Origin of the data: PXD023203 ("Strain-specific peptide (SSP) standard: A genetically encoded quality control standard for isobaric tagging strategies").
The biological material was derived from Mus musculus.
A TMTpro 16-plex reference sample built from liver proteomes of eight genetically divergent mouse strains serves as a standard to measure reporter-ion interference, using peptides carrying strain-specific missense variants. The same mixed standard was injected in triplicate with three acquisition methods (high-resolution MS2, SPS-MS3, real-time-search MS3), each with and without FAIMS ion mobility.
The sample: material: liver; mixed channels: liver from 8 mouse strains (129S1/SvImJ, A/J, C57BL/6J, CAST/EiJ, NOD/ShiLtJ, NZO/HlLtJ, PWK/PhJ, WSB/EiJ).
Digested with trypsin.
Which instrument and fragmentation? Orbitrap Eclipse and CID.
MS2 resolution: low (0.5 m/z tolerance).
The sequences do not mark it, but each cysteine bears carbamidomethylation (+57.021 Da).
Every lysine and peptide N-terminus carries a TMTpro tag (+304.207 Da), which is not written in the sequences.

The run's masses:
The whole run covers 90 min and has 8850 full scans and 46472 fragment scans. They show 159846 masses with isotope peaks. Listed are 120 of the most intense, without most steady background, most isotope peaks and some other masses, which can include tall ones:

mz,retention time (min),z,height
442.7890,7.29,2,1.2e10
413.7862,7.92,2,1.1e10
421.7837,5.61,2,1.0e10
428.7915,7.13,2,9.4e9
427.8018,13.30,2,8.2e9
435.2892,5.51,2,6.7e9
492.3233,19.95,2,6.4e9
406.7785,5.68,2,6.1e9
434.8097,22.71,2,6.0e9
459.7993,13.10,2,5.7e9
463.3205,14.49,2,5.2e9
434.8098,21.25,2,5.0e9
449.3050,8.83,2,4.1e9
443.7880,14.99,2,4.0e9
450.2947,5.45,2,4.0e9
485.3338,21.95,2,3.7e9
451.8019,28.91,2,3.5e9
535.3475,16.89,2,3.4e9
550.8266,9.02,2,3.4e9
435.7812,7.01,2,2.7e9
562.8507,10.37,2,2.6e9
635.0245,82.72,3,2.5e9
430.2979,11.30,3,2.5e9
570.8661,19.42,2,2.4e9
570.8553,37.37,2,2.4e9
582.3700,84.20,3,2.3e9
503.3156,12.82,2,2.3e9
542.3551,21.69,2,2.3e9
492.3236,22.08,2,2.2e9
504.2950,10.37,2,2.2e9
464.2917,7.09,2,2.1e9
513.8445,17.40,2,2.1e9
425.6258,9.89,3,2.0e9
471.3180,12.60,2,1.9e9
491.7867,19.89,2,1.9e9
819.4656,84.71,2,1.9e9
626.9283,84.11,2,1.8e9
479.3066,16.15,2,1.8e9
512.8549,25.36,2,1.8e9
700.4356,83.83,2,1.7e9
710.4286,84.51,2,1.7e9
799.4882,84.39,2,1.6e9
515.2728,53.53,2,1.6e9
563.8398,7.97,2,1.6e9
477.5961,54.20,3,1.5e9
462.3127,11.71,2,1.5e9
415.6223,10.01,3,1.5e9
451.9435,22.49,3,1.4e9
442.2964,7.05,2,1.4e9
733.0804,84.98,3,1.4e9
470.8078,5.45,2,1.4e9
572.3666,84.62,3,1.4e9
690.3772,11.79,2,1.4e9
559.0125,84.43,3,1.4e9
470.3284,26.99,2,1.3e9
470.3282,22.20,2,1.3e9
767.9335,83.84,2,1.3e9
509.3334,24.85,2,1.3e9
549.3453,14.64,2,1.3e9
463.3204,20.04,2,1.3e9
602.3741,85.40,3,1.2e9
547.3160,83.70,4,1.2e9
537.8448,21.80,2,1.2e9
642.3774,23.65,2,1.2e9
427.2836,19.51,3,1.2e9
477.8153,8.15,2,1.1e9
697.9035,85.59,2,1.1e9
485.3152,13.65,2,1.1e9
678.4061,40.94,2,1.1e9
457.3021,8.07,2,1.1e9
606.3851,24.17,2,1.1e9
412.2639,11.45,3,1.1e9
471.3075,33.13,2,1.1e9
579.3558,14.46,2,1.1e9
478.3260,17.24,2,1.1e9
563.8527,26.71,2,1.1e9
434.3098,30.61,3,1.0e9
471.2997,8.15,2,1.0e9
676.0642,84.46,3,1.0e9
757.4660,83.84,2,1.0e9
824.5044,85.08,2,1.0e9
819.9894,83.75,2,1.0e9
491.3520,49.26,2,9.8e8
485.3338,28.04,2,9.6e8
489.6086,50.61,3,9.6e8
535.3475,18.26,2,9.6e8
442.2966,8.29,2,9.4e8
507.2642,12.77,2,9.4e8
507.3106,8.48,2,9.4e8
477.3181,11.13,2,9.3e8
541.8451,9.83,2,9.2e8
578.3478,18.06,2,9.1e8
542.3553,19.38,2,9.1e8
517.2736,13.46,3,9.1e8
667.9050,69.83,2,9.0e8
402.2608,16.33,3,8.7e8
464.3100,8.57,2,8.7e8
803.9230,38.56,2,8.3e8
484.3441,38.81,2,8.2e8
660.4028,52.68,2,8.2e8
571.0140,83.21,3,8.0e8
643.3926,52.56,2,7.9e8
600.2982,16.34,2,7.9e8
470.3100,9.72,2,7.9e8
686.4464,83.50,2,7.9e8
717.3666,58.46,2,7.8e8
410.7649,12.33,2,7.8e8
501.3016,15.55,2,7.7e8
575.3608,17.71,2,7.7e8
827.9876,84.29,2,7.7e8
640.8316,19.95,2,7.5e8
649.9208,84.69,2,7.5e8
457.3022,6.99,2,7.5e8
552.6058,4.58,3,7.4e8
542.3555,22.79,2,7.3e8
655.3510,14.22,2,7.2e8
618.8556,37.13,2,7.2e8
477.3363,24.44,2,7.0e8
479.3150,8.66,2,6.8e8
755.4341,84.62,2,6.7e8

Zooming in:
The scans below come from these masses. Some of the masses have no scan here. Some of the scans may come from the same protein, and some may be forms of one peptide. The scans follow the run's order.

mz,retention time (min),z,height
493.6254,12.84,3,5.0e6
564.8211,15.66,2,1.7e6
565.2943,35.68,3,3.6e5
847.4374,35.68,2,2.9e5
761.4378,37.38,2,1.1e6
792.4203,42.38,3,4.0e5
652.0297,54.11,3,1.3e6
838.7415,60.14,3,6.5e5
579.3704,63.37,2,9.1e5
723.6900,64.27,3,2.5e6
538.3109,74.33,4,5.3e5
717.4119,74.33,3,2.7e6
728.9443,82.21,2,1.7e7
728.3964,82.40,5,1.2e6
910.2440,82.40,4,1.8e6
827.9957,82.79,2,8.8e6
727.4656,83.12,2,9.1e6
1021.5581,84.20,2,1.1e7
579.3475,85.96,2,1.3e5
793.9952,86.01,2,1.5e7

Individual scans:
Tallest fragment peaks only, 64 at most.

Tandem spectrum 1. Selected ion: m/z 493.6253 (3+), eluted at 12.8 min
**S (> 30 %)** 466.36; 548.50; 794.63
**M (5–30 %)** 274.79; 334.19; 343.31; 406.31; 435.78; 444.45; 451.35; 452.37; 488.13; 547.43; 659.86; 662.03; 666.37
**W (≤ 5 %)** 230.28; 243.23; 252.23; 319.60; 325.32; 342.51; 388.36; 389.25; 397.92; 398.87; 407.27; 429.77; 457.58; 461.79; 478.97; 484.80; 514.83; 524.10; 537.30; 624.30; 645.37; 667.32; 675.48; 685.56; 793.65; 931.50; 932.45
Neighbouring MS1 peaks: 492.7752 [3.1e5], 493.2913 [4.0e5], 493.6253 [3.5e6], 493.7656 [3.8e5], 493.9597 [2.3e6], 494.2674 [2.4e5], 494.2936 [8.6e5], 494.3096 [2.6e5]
Identified fragments: 451.35 is y1 +K | 548.50 is y2 +P | 274.79 is y2(2+) | 685.56 is y3 +H | 343.31 is y3(2+) | 537.30 is y6(2+) +PYQ | 406.31 is b1 +T | 666.37 is b3 +PY | 794.63 is b4 +Q | 397.92 is b4(2+) | 931.50 is b5 +H | 466.36 is b5(2+) | 407.27 is b1 13C | 667.32 is b3 13C | 932.45 is b5 13C
Peptide: TPYQHPK, 99%
Source protein: Interferon gamma inducible protein 47 (Ifi47, Q99M59)

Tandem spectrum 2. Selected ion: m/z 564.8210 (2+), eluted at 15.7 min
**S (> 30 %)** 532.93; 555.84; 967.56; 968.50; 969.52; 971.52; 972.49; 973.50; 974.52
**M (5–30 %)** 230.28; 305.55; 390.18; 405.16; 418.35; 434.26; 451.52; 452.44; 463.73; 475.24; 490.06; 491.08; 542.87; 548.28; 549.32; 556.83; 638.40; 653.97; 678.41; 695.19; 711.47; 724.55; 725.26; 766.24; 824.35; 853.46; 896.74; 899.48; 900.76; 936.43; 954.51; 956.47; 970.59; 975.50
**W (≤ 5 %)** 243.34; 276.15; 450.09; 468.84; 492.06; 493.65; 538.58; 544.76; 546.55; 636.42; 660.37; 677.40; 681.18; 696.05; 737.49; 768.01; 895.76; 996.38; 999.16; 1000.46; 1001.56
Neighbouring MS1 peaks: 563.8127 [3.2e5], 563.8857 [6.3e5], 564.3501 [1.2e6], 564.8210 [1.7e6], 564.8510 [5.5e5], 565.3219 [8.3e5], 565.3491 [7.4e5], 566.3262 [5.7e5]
Identified fragments: 276.15 is y2 +TR | 711.47 is y6 | 418.35 is b1 +I | 475.24 is b2 +G | 638.40 is b3 +Y | 766.24 is b4 +Q | 853.46 is b5 +S | 954.51 is b6 +T | 636.42 is y5-H2O | 936.43 is b6-H2O | 390.18 is a1 | 555.84 is prec-H2O(2+)
Peptide: IGYQSTR, 90%
Source protein: Arylamine N-acetyltransferase 2 (Nat2, P50295)

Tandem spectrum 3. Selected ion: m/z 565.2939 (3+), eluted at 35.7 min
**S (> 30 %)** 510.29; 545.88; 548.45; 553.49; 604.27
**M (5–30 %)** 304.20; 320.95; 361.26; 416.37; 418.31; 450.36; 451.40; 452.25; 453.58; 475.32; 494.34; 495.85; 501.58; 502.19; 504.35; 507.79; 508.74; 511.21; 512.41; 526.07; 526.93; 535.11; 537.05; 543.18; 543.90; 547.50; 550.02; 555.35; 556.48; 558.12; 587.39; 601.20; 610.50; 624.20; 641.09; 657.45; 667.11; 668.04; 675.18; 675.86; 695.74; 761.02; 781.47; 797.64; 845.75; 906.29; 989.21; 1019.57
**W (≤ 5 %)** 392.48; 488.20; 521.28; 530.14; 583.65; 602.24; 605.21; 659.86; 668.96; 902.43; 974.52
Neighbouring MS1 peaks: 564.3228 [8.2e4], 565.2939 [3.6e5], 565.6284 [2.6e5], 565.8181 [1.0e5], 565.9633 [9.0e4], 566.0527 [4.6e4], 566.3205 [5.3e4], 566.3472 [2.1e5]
Identified fragments: 304.20 is y2 +ER | 361.26 is y3 +G | 475.32 is y4 +N | 604.27 is y5 +E | 675.18 is y6 +A | 902.43 is y9 +GGL | 418.31 is b1 +L | 1019.57 is b8 | 510.29 is b8(2+) | 545.88 is b9(2+) +A | 610.50 is b10(2+) +E | 695.74 is b12(2+) +NG | 537.05 is b9-H2O(2+) | 605.21 is y5 13C
Peptide: LSEASGGLAENGER, 99%
Source protein: Zinc finger CCCH domain-containing protein 15 (Zc3h15, Q3TIV5)

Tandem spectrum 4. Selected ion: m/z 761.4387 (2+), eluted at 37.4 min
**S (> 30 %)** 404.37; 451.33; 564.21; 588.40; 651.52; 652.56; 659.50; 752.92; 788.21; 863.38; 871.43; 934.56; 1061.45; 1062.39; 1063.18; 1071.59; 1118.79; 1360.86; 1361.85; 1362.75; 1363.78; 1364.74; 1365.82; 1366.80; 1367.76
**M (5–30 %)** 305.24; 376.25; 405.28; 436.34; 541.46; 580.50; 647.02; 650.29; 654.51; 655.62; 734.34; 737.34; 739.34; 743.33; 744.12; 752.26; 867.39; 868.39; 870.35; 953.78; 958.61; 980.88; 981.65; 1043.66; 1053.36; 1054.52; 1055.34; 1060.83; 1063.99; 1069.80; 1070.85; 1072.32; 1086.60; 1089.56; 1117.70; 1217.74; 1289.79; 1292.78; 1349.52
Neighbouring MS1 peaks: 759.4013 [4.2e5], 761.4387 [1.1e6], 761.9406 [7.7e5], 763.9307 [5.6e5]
Identified fragments: 451.33 is y1 +K | 588.40 is y2 +H | 659.50 is y3 +A | 788.21 is y4 +E | 958.61 is y6 +GL | 1086.60 is y7 +Q | 436.34 is b1 +M | 564.21 is b2 +Q | 734.34 is b4 +GL | 863.38 is b5 +E | 934.56 is b6 +A | 1071.59 is b7 +H | 752.26 is prec-H2O(2+)
Peptide: MQGLEAHK, 99%
Source protein: Tricarboxylate transport protein, mitochondrial (Slc25a1, Q8JZU2)

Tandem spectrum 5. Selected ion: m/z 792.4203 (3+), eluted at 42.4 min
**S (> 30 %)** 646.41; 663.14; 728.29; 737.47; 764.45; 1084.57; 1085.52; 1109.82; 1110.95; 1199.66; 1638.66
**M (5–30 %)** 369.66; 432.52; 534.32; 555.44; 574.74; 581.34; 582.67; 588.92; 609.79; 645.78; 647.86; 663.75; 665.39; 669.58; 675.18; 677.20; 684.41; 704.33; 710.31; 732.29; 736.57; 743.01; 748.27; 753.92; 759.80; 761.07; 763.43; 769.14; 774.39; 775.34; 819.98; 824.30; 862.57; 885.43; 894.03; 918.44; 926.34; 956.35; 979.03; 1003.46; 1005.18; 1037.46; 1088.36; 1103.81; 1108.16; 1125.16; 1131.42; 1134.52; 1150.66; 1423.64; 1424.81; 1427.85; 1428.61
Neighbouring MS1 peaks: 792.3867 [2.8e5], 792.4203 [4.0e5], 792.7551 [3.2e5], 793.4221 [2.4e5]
Identified fragments: 728.29 is y6 | 956.35 is y8 +VE | 1084.57 is y10 +GA | 1199.66 is y11 +N[+0.9840] | 743.01 is y14(2+) +PGM | 1638.66 is y16 +PG | 819.98 is y16(2+) | 737.47 is b1 +K | 588.92 is b6(2+) | 646.41 is b7(2+) +N[+0.9840] | 675.18 is b8(2+) +G | 759.80 is b10(2+) +AV | 824.30 is b11(2+) +E | 710.31 is b9(2+) or y6-H2O | 1085.52 is y10 13C
Peptide: KPGPGMN[+0.9840]GAVEPCAQPR, 98%
Source protein: Na(+)/H(+) exchange regulatory cofactor NHE-RF3 (Pdzk1, Q9JIL4)

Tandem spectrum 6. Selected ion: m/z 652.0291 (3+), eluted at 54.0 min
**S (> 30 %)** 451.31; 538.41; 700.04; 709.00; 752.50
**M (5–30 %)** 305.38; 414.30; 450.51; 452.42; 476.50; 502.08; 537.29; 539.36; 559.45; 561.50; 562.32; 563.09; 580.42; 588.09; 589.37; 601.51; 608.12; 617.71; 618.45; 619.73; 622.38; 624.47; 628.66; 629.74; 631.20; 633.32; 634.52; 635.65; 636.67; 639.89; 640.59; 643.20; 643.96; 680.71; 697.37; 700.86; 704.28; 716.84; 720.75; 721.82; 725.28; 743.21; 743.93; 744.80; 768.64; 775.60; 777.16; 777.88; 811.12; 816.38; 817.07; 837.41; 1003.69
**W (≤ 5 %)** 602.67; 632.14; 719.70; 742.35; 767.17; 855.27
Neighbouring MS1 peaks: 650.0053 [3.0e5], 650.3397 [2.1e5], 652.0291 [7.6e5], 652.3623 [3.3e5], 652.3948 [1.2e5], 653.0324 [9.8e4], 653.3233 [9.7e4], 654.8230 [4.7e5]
Identified fragments: 451.31 is y1 +K | 538.41 is y2 +S | 837.41 is y5 +GEL | 589.37 is y8(2+) +PEN | 617.71 is y9(2+) +G | 562.32 is b3 +SGL | 1003.69 is b8 | 559.45 is b9(2+) +N | 588.09 is b10(2+) +G | 709.00 is b12(2+) +EL | 752.50 is b13(2+) +S | 633.32 is y3-H2O | 580.42 is y8-H2O(2+) | 700.04 is b12-H2O(2+) | 452.42 is y1 13C | 539.36 is y2 13C
Peptide: SGLSAGPENGELSK, 99%
Source protein: Signal recognition particle receptor subunit alpha (Srpra, Q9DBG7)

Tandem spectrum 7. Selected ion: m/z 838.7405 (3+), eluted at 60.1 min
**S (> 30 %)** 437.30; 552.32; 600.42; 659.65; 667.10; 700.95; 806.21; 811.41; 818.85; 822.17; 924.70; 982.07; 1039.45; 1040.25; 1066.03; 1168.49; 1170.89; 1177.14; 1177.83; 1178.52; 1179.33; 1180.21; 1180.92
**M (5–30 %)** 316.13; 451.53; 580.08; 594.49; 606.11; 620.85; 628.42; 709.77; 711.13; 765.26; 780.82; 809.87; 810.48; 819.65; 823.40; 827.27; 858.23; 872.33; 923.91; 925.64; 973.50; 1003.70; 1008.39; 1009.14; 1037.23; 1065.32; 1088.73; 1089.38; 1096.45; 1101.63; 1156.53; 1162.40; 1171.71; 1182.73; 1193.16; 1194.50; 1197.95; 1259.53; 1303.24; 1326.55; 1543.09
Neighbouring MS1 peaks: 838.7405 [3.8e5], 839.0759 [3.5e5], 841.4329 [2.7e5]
Identified fragments: 437.30 is y3 +VYR | 552.32 is y4 +D | 667.10 is y5 +D | 1096.45 is y9 | 1326.55 is y11 +ET | 316.13 is b3(2+) +GIR | 659.65 is b9(2+) | 709.77 is b10(2+) +T | 809.87 is b12(2+) +AE | 924.70 is b14(2+) +ND | 982.07 is b15(2+) +D | 1039.45 is b16(2+) +D | 1089.38 is b17(2+) +V | 1170.89 is b18(2+) +Y | 765.26 is y6-NH3 | 1008.39 is y8-NH3 | 700.95 is b10-H2O(2+)
Peptide: GIRPFPSEETAENDDDVYR, 99%
Source protein: Guanine nucleotide exchange factor VAV2 (Vav2, Q60992)

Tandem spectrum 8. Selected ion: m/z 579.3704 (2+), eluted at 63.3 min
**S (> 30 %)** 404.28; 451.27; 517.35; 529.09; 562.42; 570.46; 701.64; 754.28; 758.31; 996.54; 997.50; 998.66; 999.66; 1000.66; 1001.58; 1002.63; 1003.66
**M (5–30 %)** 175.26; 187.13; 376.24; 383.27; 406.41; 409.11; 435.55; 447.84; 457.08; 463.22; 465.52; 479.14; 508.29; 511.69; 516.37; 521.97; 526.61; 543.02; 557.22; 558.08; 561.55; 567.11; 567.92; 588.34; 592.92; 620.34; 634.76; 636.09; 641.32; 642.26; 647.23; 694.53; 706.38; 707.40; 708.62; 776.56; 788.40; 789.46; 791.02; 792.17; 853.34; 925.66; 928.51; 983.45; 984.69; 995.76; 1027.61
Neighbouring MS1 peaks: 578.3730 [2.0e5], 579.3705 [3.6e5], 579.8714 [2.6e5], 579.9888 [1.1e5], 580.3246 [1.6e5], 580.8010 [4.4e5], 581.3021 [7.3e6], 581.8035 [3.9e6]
Identified fragments: 175.26 is y1 +R | 457.08 is y5 | 641.32 is y7 +AL | 754.28 is y8 +L | 404.28 is b1 +V | 517.35 is b2 +L | 588.34 is b3 +A | 701.64 is b4 +L | 758.31 is b5 +G | 983.45 is b8 +PGA | 376.24 is a1 | 642.26 is y7 13C
Peptide: VLALGPGAR, 99%
Source protein: Peroxisomal ATPase PEX6 (Pex6, Q99LC9)

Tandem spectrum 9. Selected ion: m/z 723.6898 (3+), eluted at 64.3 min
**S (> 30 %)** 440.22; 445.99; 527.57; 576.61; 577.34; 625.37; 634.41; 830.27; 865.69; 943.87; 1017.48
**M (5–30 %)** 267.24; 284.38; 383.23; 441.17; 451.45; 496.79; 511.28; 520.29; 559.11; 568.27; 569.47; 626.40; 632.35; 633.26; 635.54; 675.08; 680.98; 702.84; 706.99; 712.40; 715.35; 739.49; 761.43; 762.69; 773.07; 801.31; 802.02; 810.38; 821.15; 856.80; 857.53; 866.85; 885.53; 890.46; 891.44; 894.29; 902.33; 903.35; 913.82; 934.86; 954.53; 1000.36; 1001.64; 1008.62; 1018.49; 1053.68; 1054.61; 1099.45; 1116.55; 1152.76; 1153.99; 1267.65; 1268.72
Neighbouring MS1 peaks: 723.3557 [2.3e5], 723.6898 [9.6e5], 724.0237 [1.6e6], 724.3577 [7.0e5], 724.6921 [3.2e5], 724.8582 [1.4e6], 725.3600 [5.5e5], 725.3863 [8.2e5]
Identified fragments: 383.23 is y3 +VQH | 440.22 is y4 +G | 511.28 is y5 +A | 568.27 is y6 +G | 625.37 is y7 +G | 739.49 is y8 +N | 902.33 is y9 +Y | 1017.48 is y10 +D | 1116.55 is y11 +V | 520.29 is b2 +SQ | 633.26 is b3 +I | 761.43 is b4 +Q | 890.46 is b5 +E | 445.99 is b5(2+) | 1053.68 is b6 +Y | 1152.76 is b7 +V | 1267.65 is b8 +D | 634.41 is b8(2+) | 773.07 is b10(2+) +YN | 801.31 is b11(2+) +G | 830.27 is b12(2+) +G | 865.69 is b13(2+) +A | 894.29 is b14(2+) +G | 943.87 is b15(2+) +V | 1099.45 is y11-NH3 | 706.99 is b9-H2O(2+) | 821.15 is b12-H2O(2+) | 441.17 is y4 13C | 569.47 is y6 13C | 626.40 is y7 13C | 891.44 is b5 13C | 1018.49 is y10 13C | 1054.61 is b6 13C | 1268.72 is b8 13C
Peptide: SQIQEYVDYNGGAGVQH, 99%
Source protein: 4-hydroxyphenylpyruvate dioxygenase (Hpd, P49429)

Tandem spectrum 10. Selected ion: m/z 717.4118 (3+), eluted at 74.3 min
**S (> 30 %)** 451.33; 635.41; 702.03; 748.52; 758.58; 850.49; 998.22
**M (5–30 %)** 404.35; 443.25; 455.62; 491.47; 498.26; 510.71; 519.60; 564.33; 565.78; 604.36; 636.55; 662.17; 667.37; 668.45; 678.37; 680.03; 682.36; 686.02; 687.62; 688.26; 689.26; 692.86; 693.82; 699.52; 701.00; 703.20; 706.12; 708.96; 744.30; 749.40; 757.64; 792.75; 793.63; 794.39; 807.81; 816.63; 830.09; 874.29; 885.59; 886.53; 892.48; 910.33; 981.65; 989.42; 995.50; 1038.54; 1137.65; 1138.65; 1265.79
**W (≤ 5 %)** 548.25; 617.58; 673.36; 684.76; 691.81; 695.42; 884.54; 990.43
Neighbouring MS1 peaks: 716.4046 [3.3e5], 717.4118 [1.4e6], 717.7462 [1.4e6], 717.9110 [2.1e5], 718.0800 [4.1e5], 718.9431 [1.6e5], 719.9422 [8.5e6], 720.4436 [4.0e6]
Identified fragments: 451.33 is y1 +K | 564.33 is y2 +L | 635.41 is y3 +A | 748.52 is y4 +I | 885.59 is y5 +H | 443.25 is y5(2+) | 678.37 is y11(2+) | 816.63 is y13(2+) +YN | 874.29 is y14(2+) +D | 404.35 is b1 +V | 682.36 is b3 +DY | 910.33 is b6 +NGG | 981.65 is b7 +A | 491.47 is b7(2+) | 1038.54 is b8 +G | 1137.65 is b9 +V | 1265.79 is b10 +Q | 702.03 is b11(2+) +H | 758.58 is b12(2+) +I | 794.39 is b13(2+) +A | 850.49 is b14(2+) +L | 892.48 is b6-H2O | 692.86 is b11-H2O(2+) | 636.55 is y3 13C | 749.40 is y4 13C | 886.53 is y5 13C | 1138.65 is b9 13C
Peptide: VDYNGGAGVQHIALK, 99%
Source protein: 4-hydroxyphenylpyruvate dioxygenase (Hpd, P49429)

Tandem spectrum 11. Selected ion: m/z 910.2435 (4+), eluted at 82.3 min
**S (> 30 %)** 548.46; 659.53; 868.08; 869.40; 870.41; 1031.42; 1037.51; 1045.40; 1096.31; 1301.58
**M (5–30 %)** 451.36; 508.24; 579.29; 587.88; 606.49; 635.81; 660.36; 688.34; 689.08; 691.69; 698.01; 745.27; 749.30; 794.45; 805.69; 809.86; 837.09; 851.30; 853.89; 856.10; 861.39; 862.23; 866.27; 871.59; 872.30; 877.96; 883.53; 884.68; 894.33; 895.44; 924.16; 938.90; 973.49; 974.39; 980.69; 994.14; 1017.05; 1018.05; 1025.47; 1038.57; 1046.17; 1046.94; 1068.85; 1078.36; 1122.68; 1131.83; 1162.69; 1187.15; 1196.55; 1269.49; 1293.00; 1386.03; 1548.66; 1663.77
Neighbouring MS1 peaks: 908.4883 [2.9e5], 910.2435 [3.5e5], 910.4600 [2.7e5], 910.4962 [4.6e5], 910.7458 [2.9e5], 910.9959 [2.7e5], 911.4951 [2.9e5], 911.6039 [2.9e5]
Identified fragments: 451.36 is y1 +K | 548.46 is y2 +P | 980.69 is y3 +K | 587.88 is y5(2+) +GH | 973.49 is y12(2+) | 1017.05 is y13(2+) +S | 1045.40 is y14(2+) +G | 1096.31 is y15(2+) +T | 1131.83 is y16(2+) +A | 1196.55 is y17(2+) +E | 1301.58 is y19(2+) +PL | 868.08 is y19(3+) | 924.16 is y21(3+) +PA | 994.14 is y23(3+) +PI | 659.53 is b4 | 869.40 is b6 +PI | 1037.51 is b8 +PA | 794.45 is b14-H2O(2+) | 660.36 is b4 13C | 870.41 is b6 13C | 1038.57 is b8 13C
Peptide: EGPAPIPAPLEATGSEPTEDAEGHKPK, 99%
Source protein: Na(+)/H(+) exchange regulatory cofactor NHE-RF3 (Pdzk1, Q9JIL4)

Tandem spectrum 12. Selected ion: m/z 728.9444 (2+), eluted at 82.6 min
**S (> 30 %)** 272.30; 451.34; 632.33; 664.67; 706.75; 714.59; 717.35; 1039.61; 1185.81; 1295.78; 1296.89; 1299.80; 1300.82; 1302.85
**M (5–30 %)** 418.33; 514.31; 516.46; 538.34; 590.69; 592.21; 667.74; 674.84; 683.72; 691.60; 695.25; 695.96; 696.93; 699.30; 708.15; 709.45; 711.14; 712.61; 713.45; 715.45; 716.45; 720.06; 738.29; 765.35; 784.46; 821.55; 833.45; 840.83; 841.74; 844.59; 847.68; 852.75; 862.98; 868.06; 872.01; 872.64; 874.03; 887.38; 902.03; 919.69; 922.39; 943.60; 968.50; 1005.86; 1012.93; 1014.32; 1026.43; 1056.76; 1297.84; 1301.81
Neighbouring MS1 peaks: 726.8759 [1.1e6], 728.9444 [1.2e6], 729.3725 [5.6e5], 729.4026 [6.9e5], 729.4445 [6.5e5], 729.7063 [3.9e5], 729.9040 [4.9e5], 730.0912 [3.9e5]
Identified fragments: 272.30 is y2 +PR | 514.31 is y4 +LE | 968.50 is y8 | 1039.61 is y9 +A | 418.33 is b1 +L | 716.45 is b4 +AQV | 844.59 is b5 +Q | 943.60 is b6 +V | 1056.76 is b7 +L | 1185.81 is b8 +E | 720.06 is prec-H2O(2+)
Peptide: LAQVQVLEPR, 99%
Source protein: Peroxisomal ATPase PEX6 (Pex6, Q99LC9)

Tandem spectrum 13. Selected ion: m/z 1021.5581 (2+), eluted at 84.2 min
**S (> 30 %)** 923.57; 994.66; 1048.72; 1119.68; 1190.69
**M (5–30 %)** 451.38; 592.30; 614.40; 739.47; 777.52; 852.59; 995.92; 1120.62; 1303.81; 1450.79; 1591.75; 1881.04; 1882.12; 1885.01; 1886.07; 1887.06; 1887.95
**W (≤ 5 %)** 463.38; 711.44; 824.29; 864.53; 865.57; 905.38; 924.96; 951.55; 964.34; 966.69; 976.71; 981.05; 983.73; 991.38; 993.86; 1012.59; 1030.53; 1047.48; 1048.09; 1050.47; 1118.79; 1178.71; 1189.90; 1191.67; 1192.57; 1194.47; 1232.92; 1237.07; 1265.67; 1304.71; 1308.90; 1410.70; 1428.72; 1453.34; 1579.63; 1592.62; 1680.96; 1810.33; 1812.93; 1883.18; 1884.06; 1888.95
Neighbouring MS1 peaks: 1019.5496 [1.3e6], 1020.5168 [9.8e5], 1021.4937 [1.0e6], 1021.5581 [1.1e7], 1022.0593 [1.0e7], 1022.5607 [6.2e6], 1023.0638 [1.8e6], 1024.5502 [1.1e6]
Identified fragments: 451.38 is y1 +K | 614.40 is y2 +Y | 777.52 is y3 +Y | 864.53 is y4 +S | 951.55 is y5 +S | 1048.72 is y6 +P | 1119.68 is y7 +A | 1190.69 is y8 +A | 1303.81 is y9 +L | 1450.79 is y10 +F | 1680.96 is y12 +TE | 463.38 is b2 +GT | 592.30 is b3 +E | 739.47 is b4 +F | 852.59 is b5 +L | 923.57 is b6 +A | 994.66 is b7 +A | 1178.71 is b9 +PS | 1265.67 is b10 +S | 1428.72 is b11 +Y | 1591.75 is b12 +Y | 1030.53 is y6-H2O | 976.71 is b7-H2O | 1410.70 is b11-H2O | 711.44 is a4 | 966.69 is a7 | 1012.59 is prec-H2O(2+) | 865.57 is y4 13C | 1120.62 is y7 13C | 1191.67 is y8 13C | 1304.71 is y9 13C | 1592.62 is b12 13C
Peptide: GTEFLAAPSSYYK, 99%
Source protein: 4-hydroxyphenylpyruvate dioxygenase (Hpd, P49429)

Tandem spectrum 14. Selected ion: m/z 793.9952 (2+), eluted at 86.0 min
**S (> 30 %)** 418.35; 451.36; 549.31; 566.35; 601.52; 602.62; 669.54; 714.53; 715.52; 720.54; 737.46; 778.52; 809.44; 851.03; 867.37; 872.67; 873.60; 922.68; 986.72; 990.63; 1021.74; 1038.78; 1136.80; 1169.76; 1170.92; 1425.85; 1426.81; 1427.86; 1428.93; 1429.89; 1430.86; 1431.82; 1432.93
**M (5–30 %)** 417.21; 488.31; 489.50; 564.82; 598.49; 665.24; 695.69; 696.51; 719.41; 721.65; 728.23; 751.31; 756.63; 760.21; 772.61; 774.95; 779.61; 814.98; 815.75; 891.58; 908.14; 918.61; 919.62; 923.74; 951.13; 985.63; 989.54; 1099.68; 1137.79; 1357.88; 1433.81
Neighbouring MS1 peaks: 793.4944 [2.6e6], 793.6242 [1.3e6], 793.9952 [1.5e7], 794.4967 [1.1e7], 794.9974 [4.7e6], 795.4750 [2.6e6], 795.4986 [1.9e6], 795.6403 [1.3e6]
Identified fragments: 451.36 is y1 +K | 566.35 is y2 +D | 778.52 is y4 +LV | 891.58 is y5 +L | 1038.78 is y6 +F | 1169.76 is y7 +M | 418.35 is b1 +I | 549.31 is b2 +M | 696.51 is b3 +F | 809.44 is b4 +L | 922.68 is b5 +L | 1021.74 is b6 +V | 1136.80 is b7 +D | 923.74 is b5 13C | 1137.79 is b7 13C
Peptide: IMFLLVDK, 99%
Source protein: Na(+)/H(+) exchange regulatory cofactor NHE-RF3 (Pdzk1, Q9JIL4)

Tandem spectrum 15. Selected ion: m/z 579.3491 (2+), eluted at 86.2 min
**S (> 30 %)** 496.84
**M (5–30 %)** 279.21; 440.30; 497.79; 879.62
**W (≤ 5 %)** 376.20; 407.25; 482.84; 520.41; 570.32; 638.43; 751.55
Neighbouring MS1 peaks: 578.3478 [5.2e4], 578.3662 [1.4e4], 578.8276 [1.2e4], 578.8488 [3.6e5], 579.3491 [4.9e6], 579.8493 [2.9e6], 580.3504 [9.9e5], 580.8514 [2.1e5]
Identified fragments: 279.21 is y2 +IF | 407.25 is y3 +Q | 520.41 is y4 +L | 638.43 is b3 +GYL | 751.55 is b4 +L | 879.62 is b5 +Q | 570.32 is prec-H2O(2+)
Peptide: GYLLQIF, 99%
Source protein: 4-hydroxyphenylpyruvate dioxygenase (Hpd, P49429)

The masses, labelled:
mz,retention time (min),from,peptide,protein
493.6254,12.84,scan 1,TPYQHPK,Ifi47
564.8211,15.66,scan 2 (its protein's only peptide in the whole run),IGYQSTR,Nat2 (rests on one peptide)
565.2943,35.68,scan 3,LSEASGGLAENGER,Zc3h15
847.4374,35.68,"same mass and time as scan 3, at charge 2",LSEASGGLAENGER,Zc3h15
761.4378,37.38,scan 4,MQGLEAHK,Slc25a1
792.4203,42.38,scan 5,KPGPGMN[+0.9840]GAVEPCAQPR,Pdzk1
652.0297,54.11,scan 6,SGLSAGPENGELSK,Srpra
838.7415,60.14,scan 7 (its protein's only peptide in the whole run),GIRPFPSEETAENDDDVYR,Vav2 (rests on one peptide)
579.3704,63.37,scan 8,VLALGPGAR,Pex6
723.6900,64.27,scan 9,SQIQEYVDYNGGAGVQH,Hpd
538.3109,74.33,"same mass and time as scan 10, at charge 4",VDYNGGAGVQHIALK,Hpd
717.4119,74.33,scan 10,VDYNGGAGVQHIALK,Hpd
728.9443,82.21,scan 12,LAQVQVLEPR,Pex6
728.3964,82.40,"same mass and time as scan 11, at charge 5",EGPAPIPAPLEATGSEPTEDAEGHKPK,Pdzk1
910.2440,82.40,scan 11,EGPAPIPAPLEATGSEPTEDAEGHKPK,Pdzk1
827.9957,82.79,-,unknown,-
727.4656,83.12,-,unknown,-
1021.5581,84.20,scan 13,GTEFLAAPSSYYK,Hpd
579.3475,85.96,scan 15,GYLLQIF,Hpd
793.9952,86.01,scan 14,IMFLLVDK,Pdzk1

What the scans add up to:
- Scans 5, 11 and 14: 3 peptides of Na(+)/H(+) exchange regulatory cofactor NHE-RF3 (Pdzk1, Q9JIL4). These scans cover residues 118-134, 207-214 and 351-377 of its 519 residues.
- Scans 8 and 12: 2 peptides of Peroxisomal ATPase PEX6 (Pex6, Q99LC9). These scans cover residues 83-91 and 239-248 of its 981 residues.
- Scans 9, 10, 13 and 15: 4 peptides of 4-hydroxyphenylpyruvate dioxygenase (Hpd, P49429). These scans cover residues 250-270, 285-297 and 330-336 of its 393 residues.